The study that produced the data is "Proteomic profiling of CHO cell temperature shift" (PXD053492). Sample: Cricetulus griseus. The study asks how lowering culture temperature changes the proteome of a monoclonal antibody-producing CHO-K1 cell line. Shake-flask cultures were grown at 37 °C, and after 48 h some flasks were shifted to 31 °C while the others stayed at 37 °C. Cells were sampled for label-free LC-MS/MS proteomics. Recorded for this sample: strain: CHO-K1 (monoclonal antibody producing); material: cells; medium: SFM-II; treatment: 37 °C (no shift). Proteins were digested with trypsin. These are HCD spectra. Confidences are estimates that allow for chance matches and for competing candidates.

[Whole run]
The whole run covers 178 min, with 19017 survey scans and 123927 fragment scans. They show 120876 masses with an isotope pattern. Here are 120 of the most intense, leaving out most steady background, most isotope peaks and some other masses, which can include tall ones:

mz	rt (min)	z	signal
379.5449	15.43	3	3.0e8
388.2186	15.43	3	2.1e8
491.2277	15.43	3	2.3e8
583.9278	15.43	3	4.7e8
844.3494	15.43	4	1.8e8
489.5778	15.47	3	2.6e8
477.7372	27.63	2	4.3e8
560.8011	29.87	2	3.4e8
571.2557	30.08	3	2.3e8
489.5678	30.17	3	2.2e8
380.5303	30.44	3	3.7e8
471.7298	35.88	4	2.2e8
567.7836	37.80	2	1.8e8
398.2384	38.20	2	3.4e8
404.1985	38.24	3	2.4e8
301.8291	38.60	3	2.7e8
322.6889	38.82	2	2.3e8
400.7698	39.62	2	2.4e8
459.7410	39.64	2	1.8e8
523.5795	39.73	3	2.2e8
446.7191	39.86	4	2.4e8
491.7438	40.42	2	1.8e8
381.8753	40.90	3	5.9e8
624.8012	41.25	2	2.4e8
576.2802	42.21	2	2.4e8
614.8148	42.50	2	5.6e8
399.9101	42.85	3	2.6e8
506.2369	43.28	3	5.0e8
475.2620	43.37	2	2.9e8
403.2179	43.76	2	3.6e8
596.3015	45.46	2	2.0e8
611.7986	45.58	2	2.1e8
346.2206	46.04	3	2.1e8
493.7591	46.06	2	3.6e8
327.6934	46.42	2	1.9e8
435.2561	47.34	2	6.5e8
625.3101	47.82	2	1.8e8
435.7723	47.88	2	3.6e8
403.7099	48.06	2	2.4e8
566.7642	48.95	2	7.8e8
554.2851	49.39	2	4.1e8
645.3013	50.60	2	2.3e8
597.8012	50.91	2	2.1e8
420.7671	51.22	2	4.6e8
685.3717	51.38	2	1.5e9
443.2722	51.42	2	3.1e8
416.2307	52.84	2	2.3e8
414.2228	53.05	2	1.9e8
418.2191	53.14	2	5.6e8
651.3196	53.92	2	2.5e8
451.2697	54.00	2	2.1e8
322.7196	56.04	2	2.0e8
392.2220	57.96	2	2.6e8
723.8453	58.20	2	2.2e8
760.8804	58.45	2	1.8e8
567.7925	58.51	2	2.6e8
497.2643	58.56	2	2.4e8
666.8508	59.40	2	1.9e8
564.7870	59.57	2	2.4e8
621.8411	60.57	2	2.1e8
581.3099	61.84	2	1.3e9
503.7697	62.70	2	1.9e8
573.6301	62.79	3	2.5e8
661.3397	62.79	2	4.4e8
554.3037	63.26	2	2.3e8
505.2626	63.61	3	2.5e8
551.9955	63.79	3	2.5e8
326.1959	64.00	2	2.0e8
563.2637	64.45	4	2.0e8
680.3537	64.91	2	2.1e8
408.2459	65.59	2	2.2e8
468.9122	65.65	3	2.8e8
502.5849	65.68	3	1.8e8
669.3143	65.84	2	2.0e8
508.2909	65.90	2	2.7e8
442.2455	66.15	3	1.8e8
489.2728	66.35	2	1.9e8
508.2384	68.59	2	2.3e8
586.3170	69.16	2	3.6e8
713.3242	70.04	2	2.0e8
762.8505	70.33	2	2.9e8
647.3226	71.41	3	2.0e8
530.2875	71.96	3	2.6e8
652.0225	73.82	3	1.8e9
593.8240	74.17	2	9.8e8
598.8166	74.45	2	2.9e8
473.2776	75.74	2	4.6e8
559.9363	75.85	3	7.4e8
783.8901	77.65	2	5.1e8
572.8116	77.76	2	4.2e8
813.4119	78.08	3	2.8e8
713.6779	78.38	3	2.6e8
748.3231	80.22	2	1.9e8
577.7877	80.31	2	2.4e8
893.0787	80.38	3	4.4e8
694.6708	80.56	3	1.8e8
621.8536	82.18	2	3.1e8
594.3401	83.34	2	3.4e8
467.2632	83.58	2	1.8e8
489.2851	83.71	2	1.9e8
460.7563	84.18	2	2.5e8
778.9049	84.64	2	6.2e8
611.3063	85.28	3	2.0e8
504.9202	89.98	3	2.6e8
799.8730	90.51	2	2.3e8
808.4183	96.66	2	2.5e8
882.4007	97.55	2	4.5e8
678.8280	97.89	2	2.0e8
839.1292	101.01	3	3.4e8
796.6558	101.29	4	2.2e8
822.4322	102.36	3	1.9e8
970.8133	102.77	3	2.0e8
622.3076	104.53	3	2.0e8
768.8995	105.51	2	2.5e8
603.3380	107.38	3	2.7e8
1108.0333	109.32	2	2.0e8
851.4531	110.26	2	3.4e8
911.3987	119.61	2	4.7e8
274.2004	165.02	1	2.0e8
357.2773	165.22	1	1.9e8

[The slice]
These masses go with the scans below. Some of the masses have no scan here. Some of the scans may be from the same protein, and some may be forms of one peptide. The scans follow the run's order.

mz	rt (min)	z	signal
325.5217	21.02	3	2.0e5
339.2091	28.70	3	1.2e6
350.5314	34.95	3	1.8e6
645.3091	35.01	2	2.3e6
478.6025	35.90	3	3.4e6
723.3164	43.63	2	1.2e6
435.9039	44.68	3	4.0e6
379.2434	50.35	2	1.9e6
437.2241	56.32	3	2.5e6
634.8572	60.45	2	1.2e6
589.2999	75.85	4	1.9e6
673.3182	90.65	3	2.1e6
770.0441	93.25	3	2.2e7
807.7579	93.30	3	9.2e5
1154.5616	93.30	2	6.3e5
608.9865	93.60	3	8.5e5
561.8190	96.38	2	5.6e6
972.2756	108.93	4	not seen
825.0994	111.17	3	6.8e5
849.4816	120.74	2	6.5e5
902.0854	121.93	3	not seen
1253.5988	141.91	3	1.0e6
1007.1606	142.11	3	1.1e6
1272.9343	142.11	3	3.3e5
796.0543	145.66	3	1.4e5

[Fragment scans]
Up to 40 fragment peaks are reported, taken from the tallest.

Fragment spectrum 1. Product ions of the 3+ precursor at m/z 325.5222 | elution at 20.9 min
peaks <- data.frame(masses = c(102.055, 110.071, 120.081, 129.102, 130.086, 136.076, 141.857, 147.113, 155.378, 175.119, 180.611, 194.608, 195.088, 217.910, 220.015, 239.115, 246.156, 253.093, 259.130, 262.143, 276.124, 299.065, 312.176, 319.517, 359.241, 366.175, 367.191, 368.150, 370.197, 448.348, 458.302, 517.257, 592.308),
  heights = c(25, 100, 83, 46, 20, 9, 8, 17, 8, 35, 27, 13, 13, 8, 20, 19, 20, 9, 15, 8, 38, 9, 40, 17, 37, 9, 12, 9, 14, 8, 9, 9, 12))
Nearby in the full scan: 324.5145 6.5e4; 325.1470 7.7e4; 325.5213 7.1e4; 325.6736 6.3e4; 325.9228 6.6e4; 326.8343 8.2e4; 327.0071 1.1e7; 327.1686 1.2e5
What each peak is: {"imm(H)": 110.07, "y3": 359.24, "y1": 175.12, "imm(E)": 102.06, "y2": 246.16, "prec-H2O+++": 319.52, "b4++": 259.13, "b3-H2O": 370.20, "b3++": 194.61, "y4": 458.30, "internal-HEV": 366.18, "b4": 517.26}
Ranked matches:
  HLHEVLAR (99%)
Source protein: DNA-directed RNA polymerase subunit (Polr1a, A0A9J7GIK1)

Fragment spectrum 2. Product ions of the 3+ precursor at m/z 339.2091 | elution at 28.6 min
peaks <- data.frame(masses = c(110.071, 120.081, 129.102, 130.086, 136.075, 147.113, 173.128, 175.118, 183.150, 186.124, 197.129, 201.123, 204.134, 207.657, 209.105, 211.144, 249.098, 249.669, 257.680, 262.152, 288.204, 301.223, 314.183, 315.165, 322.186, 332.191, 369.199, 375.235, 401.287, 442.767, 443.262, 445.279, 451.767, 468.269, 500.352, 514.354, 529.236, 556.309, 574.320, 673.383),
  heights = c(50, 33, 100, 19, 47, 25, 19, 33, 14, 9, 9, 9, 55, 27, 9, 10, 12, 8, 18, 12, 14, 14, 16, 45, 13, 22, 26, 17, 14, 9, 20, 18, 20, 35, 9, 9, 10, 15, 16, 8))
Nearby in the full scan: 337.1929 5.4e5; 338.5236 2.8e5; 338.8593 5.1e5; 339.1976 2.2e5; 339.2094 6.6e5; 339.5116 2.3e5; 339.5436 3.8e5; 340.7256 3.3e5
What each peak is: {"y1-H2O": 129.10, "y2": 204.13, "y3-NH3": 315.17, "y1": 147.11, "y3": 332.19, "y8-NH3++": 443.26, "y8++": 451.77, "y1-NH3": 130.09, "y4": 445.28, "y3-H2O": 314.18, "y5": 574.32, "y5-H2O": 556.31, "y8-H2O++": 442.77, "y2-H2O": 186.12, "y6": 673.38}
Ranked matches:
  IKTVELQGK (99%)
Source protein: small monomeric GTPase (Rab10, A0A8C2MKJ3)

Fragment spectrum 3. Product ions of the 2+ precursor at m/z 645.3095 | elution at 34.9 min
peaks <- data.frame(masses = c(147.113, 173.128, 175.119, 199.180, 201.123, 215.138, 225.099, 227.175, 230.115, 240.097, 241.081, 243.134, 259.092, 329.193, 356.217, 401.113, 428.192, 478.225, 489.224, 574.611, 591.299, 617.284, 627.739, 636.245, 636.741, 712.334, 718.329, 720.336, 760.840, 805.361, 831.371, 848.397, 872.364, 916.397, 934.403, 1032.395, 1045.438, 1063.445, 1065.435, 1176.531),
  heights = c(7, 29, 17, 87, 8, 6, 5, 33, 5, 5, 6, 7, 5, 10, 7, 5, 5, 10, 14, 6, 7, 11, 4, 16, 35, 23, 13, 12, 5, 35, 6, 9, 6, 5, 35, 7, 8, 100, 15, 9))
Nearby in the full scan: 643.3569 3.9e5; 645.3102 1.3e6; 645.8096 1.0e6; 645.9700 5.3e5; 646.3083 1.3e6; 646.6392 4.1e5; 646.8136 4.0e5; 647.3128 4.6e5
What each peak is: {"y9": 1063.45, "a2": 199.18, "y8": 934.40, "y7": 805.36, "b2": 227.18, "y1": 175.12, "y4": 489.22, "y6": 718.33, "y5": 617.28, "y3": 329.19, "y10": 1176.53, "y9-H2O": 1045.44, "internal-IE": 243.13, "b3": 356.22, "internal-EE-H2O": 241.08, "internal-IE-CO": 215.14, "internal-EE": 259.09, "y8-H2O": 916.40, "internal-TQ": 230.12}
Ranked matches:
  IIEESTQC(cam)GPR (99%)
Source protein: DNA-directed RNA polymerase subunit (Polr1a, A0A9J7GIK1)

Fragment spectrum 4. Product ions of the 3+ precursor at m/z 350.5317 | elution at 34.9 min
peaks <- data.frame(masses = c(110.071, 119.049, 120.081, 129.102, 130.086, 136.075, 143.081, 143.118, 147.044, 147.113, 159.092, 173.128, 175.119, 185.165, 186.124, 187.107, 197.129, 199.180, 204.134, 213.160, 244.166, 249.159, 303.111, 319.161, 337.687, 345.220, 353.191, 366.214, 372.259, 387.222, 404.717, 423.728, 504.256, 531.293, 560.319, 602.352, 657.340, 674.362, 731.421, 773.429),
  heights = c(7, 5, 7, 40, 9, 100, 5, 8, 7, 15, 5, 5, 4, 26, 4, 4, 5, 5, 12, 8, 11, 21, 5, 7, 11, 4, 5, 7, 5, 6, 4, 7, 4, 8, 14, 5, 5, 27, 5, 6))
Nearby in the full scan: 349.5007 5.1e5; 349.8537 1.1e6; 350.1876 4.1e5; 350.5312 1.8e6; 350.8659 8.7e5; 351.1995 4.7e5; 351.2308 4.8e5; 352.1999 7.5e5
What each peak is: {"imm(Y)": 136.08, "y1-H2O": 129.10, "y6": 674.36, "internal-LV-CO": 185.17, "a2": 249.16, "y1": 147.11, "y5": 560.32, "y6++": 337.69, "y2": 244.17, "y1-NH3": 130.09, "internal-LV": 213.16, "y7": 773.43, "y7++": 387.22, "internal-NGM": 303.11, "y6-NH3": 657.34, "y3": 372.26}
Ranked matches:
  YLVNGMKPK (99%)
Source protein: Apoptosis antagonizing transcription factor (Aatf, A0A8C2LHT3)

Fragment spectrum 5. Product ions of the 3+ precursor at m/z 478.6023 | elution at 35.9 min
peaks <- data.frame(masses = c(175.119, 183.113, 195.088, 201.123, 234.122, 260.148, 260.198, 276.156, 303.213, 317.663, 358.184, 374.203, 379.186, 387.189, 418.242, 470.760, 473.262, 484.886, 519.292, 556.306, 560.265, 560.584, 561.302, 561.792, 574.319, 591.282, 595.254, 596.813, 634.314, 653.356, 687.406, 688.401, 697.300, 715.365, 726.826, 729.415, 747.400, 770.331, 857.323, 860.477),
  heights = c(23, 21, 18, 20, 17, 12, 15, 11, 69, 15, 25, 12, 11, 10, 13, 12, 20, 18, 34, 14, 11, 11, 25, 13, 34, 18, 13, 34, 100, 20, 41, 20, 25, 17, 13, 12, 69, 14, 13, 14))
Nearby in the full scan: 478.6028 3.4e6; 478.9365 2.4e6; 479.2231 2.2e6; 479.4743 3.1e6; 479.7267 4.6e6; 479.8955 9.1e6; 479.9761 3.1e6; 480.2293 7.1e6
What each peak is: {"y5": 634.31, "y6": 747.40, "y2": 303.21, "b7": 687.41, "y4": 519.29, "y11++": 596.81, "b6": 574.32, "y10++": 561.30, "y1": 175.12, "internal-SL-H2O": 183.11, "internal-SL": 201.12, "y12++": 653.36, "y5++": 317.66, "b6-H2O": 556.31, "y7": 860.48, "y3": 418.24, "y6++": 374.20, "y4++": 260.15}
Ranked matches:
  KLASSSLLDTDKR (99%)
Source protein: Apoptosis antagonizing transcription factor (Aatf, A0A8C2LHT3)

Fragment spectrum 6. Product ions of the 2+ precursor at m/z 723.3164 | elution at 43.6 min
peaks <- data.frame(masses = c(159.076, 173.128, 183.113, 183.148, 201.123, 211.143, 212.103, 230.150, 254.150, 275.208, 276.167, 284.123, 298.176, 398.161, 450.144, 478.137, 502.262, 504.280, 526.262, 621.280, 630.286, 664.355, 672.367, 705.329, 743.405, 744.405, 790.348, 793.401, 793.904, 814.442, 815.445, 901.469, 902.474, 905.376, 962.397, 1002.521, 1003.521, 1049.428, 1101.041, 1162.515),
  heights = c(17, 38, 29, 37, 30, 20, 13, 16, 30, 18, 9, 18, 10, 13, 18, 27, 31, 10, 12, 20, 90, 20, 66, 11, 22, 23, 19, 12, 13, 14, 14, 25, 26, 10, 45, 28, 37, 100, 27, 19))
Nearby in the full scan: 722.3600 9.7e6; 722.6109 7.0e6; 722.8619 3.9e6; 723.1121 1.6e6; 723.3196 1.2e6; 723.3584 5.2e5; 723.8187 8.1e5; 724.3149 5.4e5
What each peak is: {"y9": 1049.43, "y11++": 630.29, "y8": 962.40, "y4": 502.26, "y11-H2O++": 621.28, "y10": 1162.52, "y6": 790.35, "b3": 284.12, "a2": 159.08, "y7": 905.38, "internal-PLS": 298.18, "y2": 276.17}
Ranked matches:
  ADPLSGDC(cam)QPETR (99%)
Source protein: Heparan-alpha-glucosaminide N-acetyltransferase isoform X2 (Hgsnat, A0A9J7F798)

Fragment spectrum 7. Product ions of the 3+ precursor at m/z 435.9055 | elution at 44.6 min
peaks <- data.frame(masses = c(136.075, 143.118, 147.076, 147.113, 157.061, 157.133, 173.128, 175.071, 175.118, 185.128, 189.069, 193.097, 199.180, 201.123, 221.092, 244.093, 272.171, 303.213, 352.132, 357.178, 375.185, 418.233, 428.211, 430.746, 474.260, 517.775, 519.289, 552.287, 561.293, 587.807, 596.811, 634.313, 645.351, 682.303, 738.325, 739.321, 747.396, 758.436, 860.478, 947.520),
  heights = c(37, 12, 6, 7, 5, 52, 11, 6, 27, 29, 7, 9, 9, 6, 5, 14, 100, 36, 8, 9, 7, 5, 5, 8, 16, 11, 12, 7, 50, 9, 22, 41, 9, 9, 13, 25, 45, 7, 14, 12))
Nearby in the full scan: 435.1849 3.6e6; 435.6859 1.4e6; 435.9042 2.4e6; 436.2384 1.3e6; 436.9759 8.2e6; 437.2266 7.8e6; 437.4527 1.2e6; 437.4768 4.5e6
Against scan 5, the neutral mass is about 128.09 Da lighter. Shared peaks include scan 5's y1, y2, y4, y5, y6, y7, y10++ and y11++.
What each peak is: {"a2": 157.13, "y10++": 561.29, "y6": 747.40, "y5": 634.31, "y2": 303.21, "b2": 185.13, "y1": 175.12, "y11++": 596.81, "y8++": 474.26, "y7": 860.48, "y4": 519.29, "y8": 947.52, "internal-SL-CO": 173.13, "y9++": 517.78, "y11-H2O++": 587.81, "y7++": 430.75, "y10-H2O++": 552.29, "internal-SSSL": 375.19, "internal-SS-CO": 147.08, "internal-SL": 201.12, "internal-SS": 175.07, "b5-H2O": 428.21, "internal-SS-H2O": 157.06}
Ranked matches:
  LASSSLLDTDKR (99%)
Source protein: Apoptosis antagonizing transcription factor (Aatf, A0A8C2LHT3)

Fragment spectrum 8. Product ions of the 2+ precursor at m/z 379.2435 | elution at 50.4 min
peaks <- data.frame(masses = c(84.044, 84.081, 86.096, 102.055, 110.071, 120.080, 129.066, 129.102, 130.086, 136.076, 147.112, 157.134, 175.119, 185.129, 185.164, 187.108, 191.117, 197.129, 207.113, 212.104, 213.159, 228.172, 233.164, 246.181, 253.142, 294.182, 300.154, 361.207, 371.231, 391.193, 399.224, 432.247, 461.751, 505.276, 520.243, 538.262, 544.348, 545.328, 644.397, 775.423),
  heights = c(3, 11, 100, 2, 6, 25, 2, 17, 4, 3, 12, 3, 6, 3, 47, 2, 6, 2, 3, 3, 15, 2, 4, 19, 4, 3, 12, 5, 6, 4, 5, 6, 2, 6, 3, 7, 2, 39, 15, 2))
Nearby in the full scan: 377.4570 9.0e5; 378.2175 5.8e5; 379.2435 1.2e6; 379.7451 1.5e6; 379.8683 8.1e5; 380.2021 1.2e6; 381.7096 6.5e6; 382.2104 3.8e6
What each peak is: {"imm(L/I)": 86.10, "a2": 185.16, "y5": 545.33, "y2": 246.18, "y1-H2O": 129.10, "b2": 213.16, "y6": 644.40, "internal-LAD": 300.15, "y1": 147.11, "imm(K-NH3)": 84.08, "y4": 432.25, "internal-VLAD": 399.22, "y3": 361.21, "y1-NH3": 130.09, "internal-LA-CO": 157.13, "internal-LA": 185.13, "y2-H2O": 228.17}
Ranked matches:
  IVLADVK (98%)
Source protein: RNA-binding protein PNO1 (Pno1, A0A8C2QEG5)

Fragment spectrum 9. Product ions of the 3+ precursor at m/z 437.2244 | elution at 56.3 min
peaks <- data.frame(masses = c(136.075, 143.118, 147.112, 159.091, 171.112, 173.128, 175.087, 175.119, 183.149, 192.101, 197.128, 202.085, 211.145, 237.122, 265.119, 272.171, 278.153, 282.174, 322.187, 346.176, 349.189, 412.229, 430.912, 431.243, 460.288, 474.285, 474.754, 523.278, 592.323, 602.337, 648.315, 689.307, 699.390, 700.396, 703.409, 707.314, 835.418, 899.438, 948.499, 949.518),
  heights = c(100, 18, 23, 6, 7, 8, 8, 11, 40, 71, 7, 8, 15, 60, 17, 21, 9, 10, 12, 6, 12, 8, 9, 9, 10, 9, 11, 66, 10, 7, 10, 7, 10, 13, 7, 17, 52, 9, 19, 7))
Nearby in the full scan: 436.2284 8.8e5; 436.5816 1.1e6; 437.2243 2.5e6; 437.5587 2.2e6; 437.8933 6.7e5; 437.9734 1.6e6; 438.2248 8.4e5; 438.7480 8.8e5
What each peak is: {"imm(Y)": 136.08, "y8++": 523.28, "a2": 237.12, "y6": 835.42, "internal-PL-CO": 183.15, "y1": 147.11, "y7": 948.50, "y5": 707.31, "b2": 265.12, "internal-PL": 211.15, "y8+++": 349.19, "y7++": 474.75, "y2": 278.15, "y5-H2O": 689.31, "imm(W)": 159.09}
Ranked matches:
  YTPLKENWMK (99%)
Source protein: RNA-binding protein PNO1 (Pno1, A0A8C2QEG5)

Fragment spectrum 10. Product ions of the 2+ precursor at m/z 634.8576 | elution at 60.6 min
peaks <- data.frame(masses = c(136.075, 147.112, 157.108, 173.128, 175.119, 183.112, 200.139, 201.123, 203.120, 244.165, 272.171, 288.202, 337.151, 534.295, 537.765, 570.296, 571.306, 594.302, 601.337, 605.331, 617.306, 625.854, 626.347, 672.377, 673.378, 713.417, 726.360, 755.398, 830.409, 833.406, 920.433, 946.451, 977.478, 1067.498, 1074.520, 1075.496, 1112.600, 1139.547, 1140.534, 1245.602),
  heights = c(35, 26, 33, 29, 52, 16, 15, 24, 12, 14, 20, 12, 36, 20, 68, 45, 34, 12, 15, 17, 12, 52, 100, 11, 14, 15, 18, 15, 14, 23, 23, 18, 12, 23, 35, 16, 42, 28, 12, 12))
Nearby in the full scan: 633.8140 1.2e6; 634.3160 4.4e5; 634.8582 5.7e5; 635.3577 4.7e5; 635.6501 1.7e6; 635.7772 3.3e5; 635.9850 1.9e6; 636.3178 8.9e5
What each peak is: {"prec-NH3++": 626.35, "y1": 175.12, "prec-H2O++": 625.85, "y10": 1112.60, "y1-H2O": 157.11, "y7": 755.40}
Ranked matches:
  RPIFPPLSGER (80%)
Source protein: RNA-binding protein PNO1 (Pno1, A0A8C2QEG5), if the peptide is right

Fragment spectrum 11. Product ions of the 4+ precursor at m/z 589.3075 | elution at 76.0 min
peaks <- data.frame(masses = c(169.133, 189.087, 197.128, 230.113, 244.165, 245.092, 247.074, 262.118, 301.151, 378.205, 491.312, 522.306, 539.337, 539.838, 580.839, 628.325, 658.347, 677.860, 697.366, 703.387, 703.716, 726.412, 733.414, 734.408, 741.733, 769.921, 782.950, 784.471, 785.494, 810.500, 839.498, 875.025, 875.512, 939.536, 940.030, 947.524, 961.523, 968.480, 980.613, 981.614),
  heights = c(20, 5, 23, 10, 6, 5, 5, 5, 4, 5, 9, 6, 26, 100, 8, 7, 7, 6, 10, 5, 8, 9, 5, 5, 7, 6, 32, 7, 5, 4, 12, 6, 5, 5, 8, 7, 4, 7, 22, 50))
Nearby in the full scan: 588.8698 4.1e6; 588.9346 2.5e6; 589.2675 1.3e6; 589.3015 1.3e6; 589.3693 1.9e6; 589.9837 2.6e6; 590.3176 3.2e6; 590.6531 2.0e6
What each peak is: {"y14++": 782.95, "y15++": 839.50, "y17++ iso1": 940.03, "y19+++ iso1": 703.72, "y6": 658.35, "y20+++": 741.73, "y14+++": 522.31, "y16++": 875.03, "y7++": 378.21, "y19+++": 703.39, "y17++": 939.54, "b2": 247.07}
Ranked matches:
  MDTEEALPAKRPIFPPLSGER (90%)
Source protein: RNA-binding protein PNO1 (Pno1, A0A8C2QEG5)

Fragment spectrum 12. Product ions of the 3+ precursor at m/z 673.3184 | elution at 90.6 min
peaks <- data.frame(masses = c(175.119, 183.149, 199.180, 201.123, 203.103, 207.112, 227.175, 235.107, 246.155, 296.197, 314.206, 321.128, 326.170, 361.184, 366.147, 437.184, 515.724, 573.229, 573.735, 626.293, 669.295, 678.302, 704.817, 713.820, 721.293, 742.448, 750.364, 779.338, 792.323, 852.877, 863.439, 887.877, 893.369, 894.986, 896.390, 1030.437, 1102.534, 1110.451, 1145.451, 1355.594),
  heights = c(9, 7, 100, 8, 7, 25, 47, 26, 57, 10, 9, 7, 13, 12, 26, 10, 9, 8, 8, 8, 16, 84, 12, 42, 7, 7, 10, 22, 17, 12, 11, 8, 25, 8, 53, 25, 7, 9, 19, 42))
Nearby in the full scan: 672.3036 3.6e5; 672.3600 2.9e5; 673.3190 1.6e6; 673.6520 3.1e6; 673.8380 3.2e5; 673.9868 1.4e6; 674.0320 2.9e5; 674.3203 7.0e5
What each peak is: {"a2": 199.18, "y12++": 678.30, "y2": 246.16, "y16++": 896.39, "b2": 227.18, "y12": 1355.59, "y13++": 713.82, "internal-SFM": 366.15, "internal-SF": 235.11, "y9": 1030.44, "internal-SF-CO": 207.11, "y8": 893.37, "y14++": 779.34, "y10": 1145.45, "y7": 792.32, "y12-H2O++": 669.30, "internal-PID": 326.17, "y13-H2O++": 704.82, "y15++": 852.88, "y3": 361.18, "b3-H2O": 296.20, "internal-SFMA": 437.18, "y9++": 515.72, "y1": 175.12, "b3": 314.21, "y16-NH3++": 887.88, "y10++ iso1": 573.74, "internal-LS": 201.12, "y10++": 573.23, "y6": 721.29}
Ranked matches:
  LLSFMAPIDHTAMNDDAR (99%)
Source protein: Apoptosis antagonizing transcription factor (Aatf, A0A8C2LHT3)

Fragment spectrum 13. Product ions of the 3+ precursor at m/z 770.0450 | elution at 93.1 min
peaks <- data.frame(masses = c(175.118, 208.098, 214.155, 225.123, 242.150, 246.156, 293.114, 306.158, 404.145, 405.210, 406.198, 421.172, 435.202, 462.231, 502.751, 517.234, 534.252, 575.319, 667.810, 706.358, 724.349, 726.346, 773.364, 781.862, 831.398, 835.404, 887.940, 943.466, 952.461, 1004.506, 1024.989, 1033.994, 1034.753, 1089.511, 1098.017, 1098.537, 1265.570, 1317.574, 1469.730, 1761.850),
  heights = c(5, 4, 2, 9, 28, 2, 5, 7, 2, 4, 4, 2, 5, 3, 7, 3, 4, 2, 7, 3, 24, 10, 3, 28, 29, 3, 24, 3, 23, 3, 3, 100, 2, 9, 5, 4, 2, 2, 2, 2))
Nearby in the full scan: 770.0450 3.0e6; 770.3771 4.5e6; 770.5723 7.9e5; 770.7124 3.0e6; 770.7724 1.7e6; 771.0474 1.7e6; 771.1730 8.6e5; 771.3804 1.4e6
What each peak is: {"y17++": 1033.99, "y14++": 831.40, "y13++": 781.86, "b2": 242.15, "y15++": 887.94, "y12++": 724.35, "y16++": 952.46, "y18-NH3++": 1089.51, "b2-NH3": 225.12, "y11++": 667.81, "y2": 306.16, "y8++": 502.75, "y18++": 1098.02, "internal-YE": 293.11, "y3": 435.20, "y1": 175.12, "b3": 405.21, "b4": 534.25, "internal-YEL": 406.20, "y16-H2O++": 943.47, "y8": 1004.51, "b4-NH3": 517.23, "y17-H2O++": 1024.99, "internal-QYE": 421.17, "y11-NH3": 1317.57, "a2": 214.16}
Ranked matches:
  IQYELVDISQDNALRDEMR (99%)
Source protein: SH3 domain-binding glutamic acid-rich-like protein (Sh3bgrl3, G3I3D5)

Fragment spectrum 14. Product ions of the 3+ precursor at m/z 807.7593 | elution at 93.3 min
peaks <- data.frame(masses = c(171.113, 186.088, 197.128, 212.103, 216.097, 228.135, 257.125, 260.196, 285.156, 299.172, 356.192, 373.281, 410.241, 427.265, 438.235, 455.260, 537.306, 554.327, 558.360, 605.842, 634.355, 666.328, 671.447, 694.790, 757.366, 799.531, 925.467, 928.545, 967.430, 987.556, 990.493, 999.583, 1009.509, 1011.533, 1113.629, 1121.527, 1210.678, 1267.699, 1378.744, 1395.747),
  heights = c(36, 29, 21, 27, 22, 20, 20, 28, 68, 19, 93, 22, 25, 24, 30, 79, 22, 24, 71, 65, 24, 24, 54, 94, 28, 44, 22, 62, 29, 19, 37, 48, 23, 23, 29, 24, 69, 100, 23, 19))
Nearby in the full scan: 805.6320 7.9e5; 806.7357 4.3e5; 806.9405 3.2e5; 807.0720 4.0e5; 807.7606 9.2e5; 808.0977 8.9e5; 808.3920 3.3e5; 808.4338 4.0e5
What each peak is: {"y12": 1267.70, "b4": 356.19, "b5": 455.26, "y5": 558.36, "y11": 1210.68, "b3": 285.16, "y11++": 605.84, "y8": 928.55, "y6": 671.45, "y9": 999.58, "b2": 171.11, "b5-NH3": 438.24, "y10": 1113.63, "internal-AN": 186.09, "y2": 260.20, "internal-PN": 212.10, "y12++": 634.36, "b6": 554.33, "a5": 427.27, "y13-NH3": 1378.74, "y3": 373.28, "y17-H2O++": 925.47, "b6-NH3": 537.31, "internal-NT": 216.10, "internal-ANA": 257.13, "internal-VQ": 228.14, "internal-QLG": 299.17, "y13": 1395.75}
Ranked matches:
  VANAVVQNTEQGPNAEQLGQLLK (99%)
Source protein: Serine/threonine-protein phosphatase 6 regulatory subunit 1 isoform X2 (Ppp6r1, A0A9J7JRR3)

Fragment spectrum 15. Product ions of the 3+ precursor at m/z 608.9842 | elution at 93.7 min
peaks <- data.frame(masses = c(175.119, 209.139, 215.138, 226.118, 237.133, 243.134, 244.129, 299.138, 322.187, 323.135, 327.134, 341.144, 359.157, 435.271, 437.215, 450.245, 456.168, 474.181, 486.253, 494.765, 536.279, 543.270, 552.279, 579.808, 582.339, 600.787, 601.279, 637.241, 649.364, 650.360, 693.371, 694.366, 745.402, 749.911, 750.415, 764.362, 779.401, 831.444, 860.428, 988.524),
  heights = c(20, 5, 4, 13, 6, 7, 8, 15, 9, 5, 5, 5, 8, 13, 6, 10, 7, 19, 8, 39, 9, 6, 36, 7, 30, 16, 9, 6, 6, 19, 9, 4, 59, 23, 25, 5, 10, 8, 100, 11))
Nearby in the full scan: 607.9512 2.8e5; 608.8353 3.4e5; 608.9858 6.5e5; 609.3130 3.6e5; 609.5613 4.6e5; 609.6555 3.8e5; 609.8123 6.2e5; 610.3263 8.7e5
What each peak is: {"y12++ iso1": 750.42, "y12++": 749.91, "y1": 175.12, "a2": 299.14, "y11++": 693.37, "y13++": 831.44, "y9++": 579.81, "b2": 327.13}
Ranked matches:
  YYLNLVLIDEEERR (90%)
Source protein: VPS26 retromer complex component B (Vps26b, G3GTV9)

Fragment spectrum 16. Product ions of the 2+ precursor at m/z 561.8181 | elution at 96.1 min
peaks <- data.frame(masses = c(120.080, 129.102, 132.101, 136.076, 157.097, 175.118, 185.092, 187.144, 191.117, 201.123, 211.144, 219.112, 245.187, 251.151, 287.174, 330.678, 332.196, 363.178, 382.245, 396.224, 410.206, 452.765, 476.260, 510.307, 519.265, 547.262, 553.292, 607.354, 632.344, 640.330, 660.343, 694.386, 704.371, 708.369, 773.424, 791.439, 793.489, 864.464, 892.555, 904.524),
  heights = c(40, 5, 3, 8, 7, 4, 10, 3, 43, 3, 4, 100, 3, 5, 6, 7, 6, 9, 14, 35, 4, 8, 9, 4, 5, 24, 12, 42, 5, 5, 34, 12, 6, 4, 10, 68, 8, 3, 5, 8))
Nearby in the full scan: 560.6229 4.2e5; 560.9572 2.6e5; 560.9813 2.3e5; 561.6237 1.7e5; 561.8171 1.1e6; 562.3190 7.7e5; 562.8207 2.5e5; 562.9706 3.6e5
What each peak is: none made
Ranked matches: not identified

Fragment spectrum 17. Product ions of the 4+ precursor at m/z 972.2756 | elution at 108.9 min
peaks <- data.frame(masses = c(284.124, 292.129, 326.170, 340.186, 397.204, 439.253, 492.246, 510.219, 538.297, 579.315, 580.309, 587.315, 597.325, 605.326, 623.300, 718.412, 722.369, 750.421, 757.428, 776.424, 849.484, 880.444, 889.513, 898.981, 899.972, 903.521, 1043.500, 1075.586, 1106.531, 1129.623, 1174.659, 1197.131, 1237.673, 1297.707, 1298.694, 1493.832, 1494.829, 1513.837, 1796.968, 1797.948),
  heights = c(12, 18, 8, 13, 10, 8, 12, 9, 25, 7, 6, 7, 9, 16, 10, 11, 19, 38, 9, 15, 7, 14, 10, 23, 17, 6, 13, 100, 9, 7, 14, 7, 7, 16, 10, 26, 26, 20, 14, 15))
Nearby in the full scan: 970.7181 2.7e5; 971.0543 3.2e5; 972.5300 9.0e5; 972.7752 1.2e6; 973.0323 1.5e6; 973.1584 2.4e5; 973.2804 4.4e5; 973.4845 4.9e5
What each peak is: {"y10": 1075.59, "y7": 750.42, "b14 iso1": 1494.83, "b14": 1493.83, "y10++": 538.30, "y17++": 898.98, "y14": 1513.84, "internal-YQ": 292.13, "b5": 605.33, "b12": 1297.71, "y17": 1796.97, "y11": 1174.66, "internal-PEI": 340.19, "b4": 492.25, "internal-PGE": 284.12, "b6": 718.41, "internal-PGEPEI": 623.30, "internal-PVAE": 397.20, "y14++": 757.43, "internal-PVAESL": 597.33, "internal-PGEPE": 510.22, "internal-VPE": 326.17, "internal-PEIV": 439.25, "b10": 1129.62, "y23++": 1197.13, "y11-NH3++": 579.32, "y24-H2O++": 1237.67, "b5-H2O": 587.32, "y8": 849.48, "b8": 903.52}
Ranked matches:
  SIYQILGKPEPAPVPVAESLPGEPEIVPEVPANAHLK (90%)
Source protein: Apoptosis antagonizing transcription factor (Aatf, A0A8C2LHT3)

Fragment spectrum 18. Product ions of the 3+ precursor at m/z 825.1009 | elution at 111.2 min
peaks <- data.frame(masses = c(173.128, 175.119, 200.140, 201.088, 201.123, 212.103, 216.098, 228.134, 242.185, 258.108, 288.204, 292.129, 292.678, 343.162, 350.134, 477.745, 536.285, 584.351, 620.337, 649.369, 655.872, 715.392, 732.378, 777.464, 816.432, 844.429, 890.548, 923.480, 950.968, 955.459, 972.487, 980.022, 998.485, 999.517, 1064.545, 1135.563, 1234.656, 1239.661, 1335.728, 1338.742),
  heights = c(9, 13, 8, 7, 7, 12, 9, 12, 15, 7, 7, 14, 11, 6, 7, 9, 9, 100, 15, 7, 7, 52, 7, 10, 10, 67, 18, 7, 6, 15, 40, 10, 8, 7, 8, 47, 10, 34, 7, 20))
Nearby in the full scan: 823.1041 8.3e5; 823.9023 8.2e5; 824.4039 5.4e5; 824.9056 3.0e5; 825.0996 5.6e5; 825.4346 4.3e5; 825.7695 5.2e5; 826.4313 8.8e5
What each peak is: {"y5": 584.35, "y7": 844.43, "y6": 715.39, "y9": 1135.56, "y8": 972.49, "b11": 1239.66, "b12": 1338.74, "b8": 890.55, "b2": 242.19, "y8-NH3": 955.46, "b11++": 620.34, "internal-YQ": 292.13, "y1": 175.12, "internal-NL": 228.13, "internal-PN": 212.10, "y5++": 292.68, "b7": 777.46, "y8-H2O++": 477.75, "internal-PNPNL": 536.29, "internal-NL-CO": 200.14, "internal-PNPNLL": 649.37, "internal-QE": 258.11, "y2": 288.20, "internal-FSD": 350.13}
Ranked matches:
  LKPNPNLLFSDVYQEMPAQLR (99%)
Source protein: 2-oxoisovalerate dehydrogenase subunit alpha (Bckdha, A0A8C2MH58)

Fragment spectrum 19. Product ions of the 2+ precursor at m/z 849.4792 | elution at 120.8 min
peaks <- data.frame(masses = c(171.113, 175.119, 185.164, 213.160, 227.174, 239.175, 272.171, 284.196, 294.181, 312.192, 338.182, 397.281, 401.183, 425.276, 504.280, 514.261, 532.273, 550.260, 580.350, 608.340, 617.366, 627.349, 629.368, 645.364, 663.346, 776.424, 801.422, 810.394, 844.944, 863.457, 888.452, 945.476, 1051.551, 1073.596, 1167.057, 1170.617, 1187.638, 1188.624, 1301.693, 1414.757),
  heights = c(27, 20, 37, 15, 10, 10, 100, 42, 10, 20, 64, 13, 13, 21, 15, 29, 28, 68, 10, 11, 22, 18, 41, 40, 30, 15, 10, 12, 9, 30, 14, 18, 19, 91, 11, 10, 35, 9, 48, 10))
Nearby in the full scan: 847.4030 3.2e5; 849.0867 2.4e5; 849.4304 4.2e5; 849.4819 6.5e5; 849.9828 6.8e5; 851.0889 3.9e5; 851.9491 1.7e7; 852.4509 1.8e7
What each peak is: {"y9": 1073.60, "y4": 550.26, "y2": 338.18, "y11": 1301.69, "b3": 284.20, "y10": 1187.64, "y7": 863.46, "y5": 663.35, "b2": 171.11, "y1": 175.12, "y6": 776.42, "b4": 397.28, "b6-NH3": 608.34, "y10-NH3": 1170.62, "internal-LL": 227.17, "y12": 1414.76}
Ranked matches:
  VALLNNPLSIIPDYR (99%)
Source protein: Nischarin (Nisch, A0A9J7EWY4)

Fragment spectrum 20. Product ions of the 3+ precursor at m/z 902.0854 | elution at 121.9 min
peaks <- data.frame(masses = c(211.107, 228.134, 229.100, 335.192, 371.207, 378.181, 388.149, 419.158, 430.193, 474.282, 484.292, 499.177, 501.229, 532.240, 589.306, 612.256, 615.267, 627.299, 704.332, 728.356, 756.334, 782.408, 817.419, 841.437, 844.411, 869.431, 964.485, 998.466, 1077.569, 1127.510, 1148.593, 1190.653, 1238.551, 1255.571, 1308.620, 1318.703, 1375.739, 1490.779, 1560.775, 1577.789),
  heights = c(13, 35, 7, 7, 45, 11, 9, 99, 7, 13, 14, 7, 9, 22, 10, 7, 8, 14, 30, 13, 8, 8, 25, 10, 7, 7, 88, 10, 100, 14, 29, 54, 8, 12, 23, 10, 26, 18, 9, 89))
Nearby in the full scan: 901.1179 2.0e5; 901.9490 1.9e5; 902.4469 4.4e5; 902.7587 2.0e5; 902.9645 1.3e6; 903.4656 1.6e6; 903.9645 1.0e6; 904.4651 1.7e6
What each peak is: {"y9": 1127.51, "y5": 627.30, "y10": 1255.57, "y8": 998.47, "b4-H2O": 501.23, "y10-NH3": 1238.55, "y6": 756.33, "y7": 869.43, "y3": 335.19}
Ranked matches:
  FLEETANPSAFEIQEELEEYTSK (90%)
Source protein: DNA-directed RNA polymerase subunit (Polr1a, A0A9J7GIK1)

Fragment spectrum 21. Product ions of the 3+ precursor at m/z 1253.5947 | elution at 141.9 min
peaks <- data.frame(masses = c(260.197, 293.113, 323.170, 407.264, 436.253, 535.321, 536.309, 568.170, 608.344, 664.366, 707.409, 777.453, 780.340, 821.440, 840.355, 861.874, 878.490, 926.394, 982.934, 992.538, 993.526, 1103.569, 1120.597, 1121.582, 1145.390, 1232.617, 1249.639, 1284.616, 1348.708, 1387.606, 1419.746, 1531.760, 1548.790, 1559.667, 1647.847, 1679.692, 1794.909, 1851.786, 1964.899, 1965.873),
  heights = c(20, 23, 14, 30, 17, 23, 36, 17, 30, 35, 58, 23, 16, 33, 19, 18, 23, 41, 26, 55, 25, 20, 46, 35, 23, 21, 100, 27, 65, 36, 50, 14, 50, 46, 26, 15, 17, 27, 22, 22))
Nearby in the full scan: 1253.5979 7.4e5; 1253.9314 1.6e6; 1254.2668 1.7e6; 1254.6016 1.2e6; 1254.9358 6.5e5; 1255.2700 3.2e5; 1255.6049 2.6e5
What each peak is: {"y10": 1249.64, "y11": 1348.71, "b7": 707.41, "y8": 992.54, "y12": 1419.75, "y13": 1548.79, "b15": 1559.67, "y9": 1120.60, "y4": 536.31, "y5": 664.37, "b8": 821.44, "y3": 407.26, "b6": 608.34, "b12": 1284.62, "b17": 1851.79, "y14": 1647.85, "internal-YE": 293.11, "internal-PPQIV": 535.32, "y6": 777.45, "y10-NH3": 1232.62, "y2": 260.20, "y15": 1794.91, "internal-PPQI": 436.25, "y13-NH3": 1531.76, "internal-PPQ": 323.17}
Ranked matches:
  ATPPQIVNGDQYCGDYELFVEAVEQNTLQEFLK (99%)
Source protein: SH3 domain-binding glutamic acid-rich-like protein (Sh3bgrl3, G3I3D5)

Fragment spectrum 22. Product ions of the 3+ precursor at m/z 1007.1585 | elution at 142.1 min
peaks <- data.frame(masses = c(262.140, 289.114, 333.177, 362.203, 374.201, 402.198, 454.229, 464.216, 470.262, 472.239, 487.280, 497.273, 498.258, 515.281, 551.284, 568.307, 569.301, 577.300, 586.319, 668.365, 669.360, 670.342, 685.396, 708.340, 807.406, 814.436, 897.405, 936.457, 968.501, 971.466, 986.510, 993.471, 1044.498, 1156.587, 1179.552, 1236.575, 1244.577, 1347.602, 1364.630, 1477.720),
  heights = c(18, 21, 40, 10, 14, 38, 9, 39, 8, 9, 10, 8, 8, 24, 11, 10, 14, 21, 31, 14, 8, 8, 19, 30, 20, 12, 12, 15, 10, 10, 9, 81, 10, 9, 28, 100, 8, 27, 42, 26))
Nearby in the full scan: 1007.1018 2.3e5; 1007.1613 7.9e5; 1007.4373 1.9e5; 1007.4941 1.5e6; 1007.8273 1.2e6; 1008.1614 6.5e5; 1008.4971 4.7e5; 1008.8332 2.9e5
What each peak is: {"y11": 1236.58, "y9": 993.47, "y12": 1364.63, "y3": 333.18, "y4": 464.22, "b4": 402.20, "b6": 586.32, "y6": 708.34, "y10": 1179.55, "y12-NH3": 1347.60, "y13": 1477.72, "b5": 515.28, "b3": 289.11, "y5": 577.30, "y7": 807.41, "y2": 262.14, "y8": 936.46, "b7-NH3": 668.37, "a4": 374.20, "b8": 814.44, "b6-H2O": 568.31, "b10-H2O": 968.50, "y19-NH3++": 1044.50, "b10": 986.51, "b5-NH3": 498.26, "b5-H2O": 497.27, "y23-NH3++": 1244.58}
Ranked matches:
  SSNLLAVETAGLEEQLQGWGEVMLMADK (99%)
Source protein: ADP-ribosylation factor-like 6 interacting protein 1 (Arl6ip1, G3IKE3)

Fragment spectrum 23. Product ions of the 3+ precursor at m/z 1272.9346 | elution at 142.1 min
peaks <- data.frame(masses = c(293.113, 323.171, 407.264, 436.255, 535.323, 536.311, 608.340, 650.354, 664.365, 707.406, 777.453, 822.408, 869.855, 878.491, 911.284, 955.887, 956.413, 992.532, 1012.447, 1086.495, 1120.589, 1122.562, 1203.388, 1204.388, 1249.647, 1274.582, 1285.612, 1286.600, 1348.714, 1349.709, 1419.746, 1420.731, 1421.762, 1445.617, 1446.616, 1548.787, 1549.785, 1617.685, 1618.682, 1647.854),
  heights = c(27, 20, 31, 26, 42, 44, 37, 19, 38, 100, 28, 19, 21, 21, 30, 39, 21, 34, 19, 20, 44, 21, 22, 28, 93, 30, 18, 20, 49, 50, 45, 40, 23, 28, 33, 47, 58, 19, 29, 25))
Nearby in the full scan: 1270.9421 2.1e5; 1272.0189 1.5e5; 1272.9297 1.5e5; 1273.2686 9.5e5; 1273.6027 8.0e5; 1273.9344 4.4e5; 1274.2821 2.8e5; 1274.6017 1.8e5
Compared with scan 21, the neutral mass is about 58.02 Da heavier. Recurring here: that scan's y6, y8, y9, y10, y11, y12, y13 and y14. Shifted by that mass: that scan's b15 to 1617.69.
What each peak is: {"b7": 707.41, "y10": 1249.65, "y13 iso1": 1549.79, "y11 iso1": 1349.71, "y11": 1348.71, "y13": 1548.79, "y12": 1419.75, "y4": 536.31, "y9": 1120.59, "internal-PPQIV": 535.32, "y5": 664.37, "b6": 608.34, "y8": 992.53, "b13 iso1": 1446.62, "y3": 407.26, "b15 iso1": 1618.68, "b13": 1445.62, "y6": 777.45, "internal-YE": 293.11, "internal-PPQI": 436.26, "y14": 1647.85, "b11": 1122.56, "y7": 878.49, "internal-PPQ": 323.17, "b15": 1617.69, "internal-PPQIVN(deam)": 650.35, "b12": 1285.61}
Ranked matches:
  ATPPQIVN(deam)GDQYC(cam)GDYELFVEAVEQNTLQEFLK (80%)
  ATPPQIVNGDQ(deam)YC(cam)GDYELFVEAVEQNTLQEFLK (10%)
These differ only in where the modification sits.
Source protein: SH3 domain-binding glutamic acid-rich-like protein (Sh3bgrl3, G3I3D5)

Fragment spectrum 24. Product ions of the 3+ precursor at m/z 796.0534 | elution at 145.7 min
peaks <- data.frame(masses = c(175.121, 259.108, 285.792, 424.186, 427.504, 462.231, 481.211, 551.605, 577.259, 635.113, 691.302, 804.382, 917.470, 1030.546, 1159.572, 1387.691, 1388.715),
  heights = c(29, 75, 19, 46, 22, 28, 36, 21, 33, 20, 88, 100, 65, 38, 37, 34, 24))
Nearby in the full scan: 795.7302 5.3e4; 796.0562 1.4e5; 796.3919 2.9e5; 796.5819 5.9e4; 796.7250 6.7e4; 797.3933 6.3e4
What each peak is: {"y7": 804.38, "y6": 691.30, "b2-H2O": 259.11, "y8": 917.47, "b3": 424.19, "y9": 1030.55, "b4": 481.21, "y12": 1387.69, "y5": 577.26, "y1": 175.12, "y4": 462.23}
Ranked matches:
  (ac)-SFFGFGQSVEVEILLNDAESR (99%)
Source protein: VPS26 retromer complex component B (Vps26b, G3GTV9)

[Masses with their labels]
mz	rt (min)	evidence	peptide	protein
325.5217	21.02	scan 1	HLHEVLAR	Polr1a
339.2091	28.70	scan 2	IKTVELQGK	Rab10
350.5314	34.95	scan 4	YLVNGMKPK	Aatf
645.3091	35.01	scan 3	IIEESTQC(cam)GPR	Polr1a
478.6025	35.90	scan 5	KLASSSLLDTDKR	Aatf
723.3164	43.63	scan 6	ADPLSGDC(cam)QPETR	Hgsnat
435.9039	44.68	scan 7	LASSSLLDTDKR	Aatf
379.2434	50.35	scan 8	IVLADVK	Pno1
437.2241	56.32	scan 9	YTPLKENWMK	Pno1
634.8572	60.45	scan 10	RPIFPPLSGER (uncertain)	Pno1, if the peptide is right
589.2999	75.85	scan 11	MDTEEALPAKRPIFPPLSGER	Pno1
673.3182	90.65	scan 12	LLSFMAPIDHTAMNDDAR	Aatf
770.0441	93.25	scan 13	IQYELVDISQDNALRDEMR	Sh3bgrl3
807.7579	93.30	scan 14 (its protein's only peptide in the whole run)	VANAVVQNTEQGPNAEQLGQLLK	Ppp6r1 (rests on one peptide)
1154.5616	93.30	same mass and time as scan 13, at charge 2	IQYELVDISQDNALRDEMR	Sh3bgrl3
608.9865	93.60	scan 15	YYLNLVLIDEEERR	Vps26b
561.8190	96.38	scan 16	unassigned	-
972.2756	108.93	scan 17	SIYQILGKPEPAPVPVAESLPGEPEIVPEVPANAHLK	Aatf
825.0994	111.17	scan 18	LKPNPNLLFSDVYQEMPAQLR	Bckdha
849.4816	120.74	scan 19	VALLNNPLSIIPDYR	Nisch
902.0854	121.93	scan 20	FLEETANPSAFEIQEELEEYTSK	Polr1a
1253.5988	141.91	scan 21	ATPPQIVNGDQYCGDYELFVEAVEQNTLQEFLK	Sh3bgrl3
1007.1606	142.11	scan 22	SSNLLAVETAGLEEQLQGWGEVMLMADK	Arl6ip1
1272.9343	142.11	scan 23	ATPPQIVN(deam)GDQYC(cam)GDYELFVEAVEQNTLQEFLK (site uncertain)	Sh3bgrl3
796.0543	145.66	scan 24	(ac)-SFFGFGQSVEVEILLNDAESR	Vps26b

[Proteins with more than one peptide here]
- Scans 1, 3 and 20: 3 peptides of DNA-directed RNA polymerase subunit (Polr1a, A0A9J7GIK1). These scans cover residues 145-167, 822-832 and 1059-1066 of its 1718 residues.
- Scans 4, 5, 7, 12 and 17: 5 peptides of Apoptosis antagonizing transcription factor (Aatf, A0A8C2LHT3). These scans cover residues 57-69, 313-321, 422-458 and 530-547 of its 567 residues.
- Scans 8, 9 and 11: 3 peptides of RNA-binding protein PNO1 (Pno1, A0A8C2QEG5). These scans cover residues 46-66, 84-93 and 201-207 of its 251 residues. Scan 10 may belong here too.
- Scans 13, 21 and 23: 2 peptides of SH3 domain-binding glutamic acid-rich-like protein (Sh3bgrl3, G3I3D5). These scans cover residues 33-51 and 59-91 of its 93 residues.
- Scans 15 and 24: 2 peptides of VPS26 retromer complex component B (Vps26b, G3GTV9). These scans cover residues 2-22 and 270-283 of its 336 residues.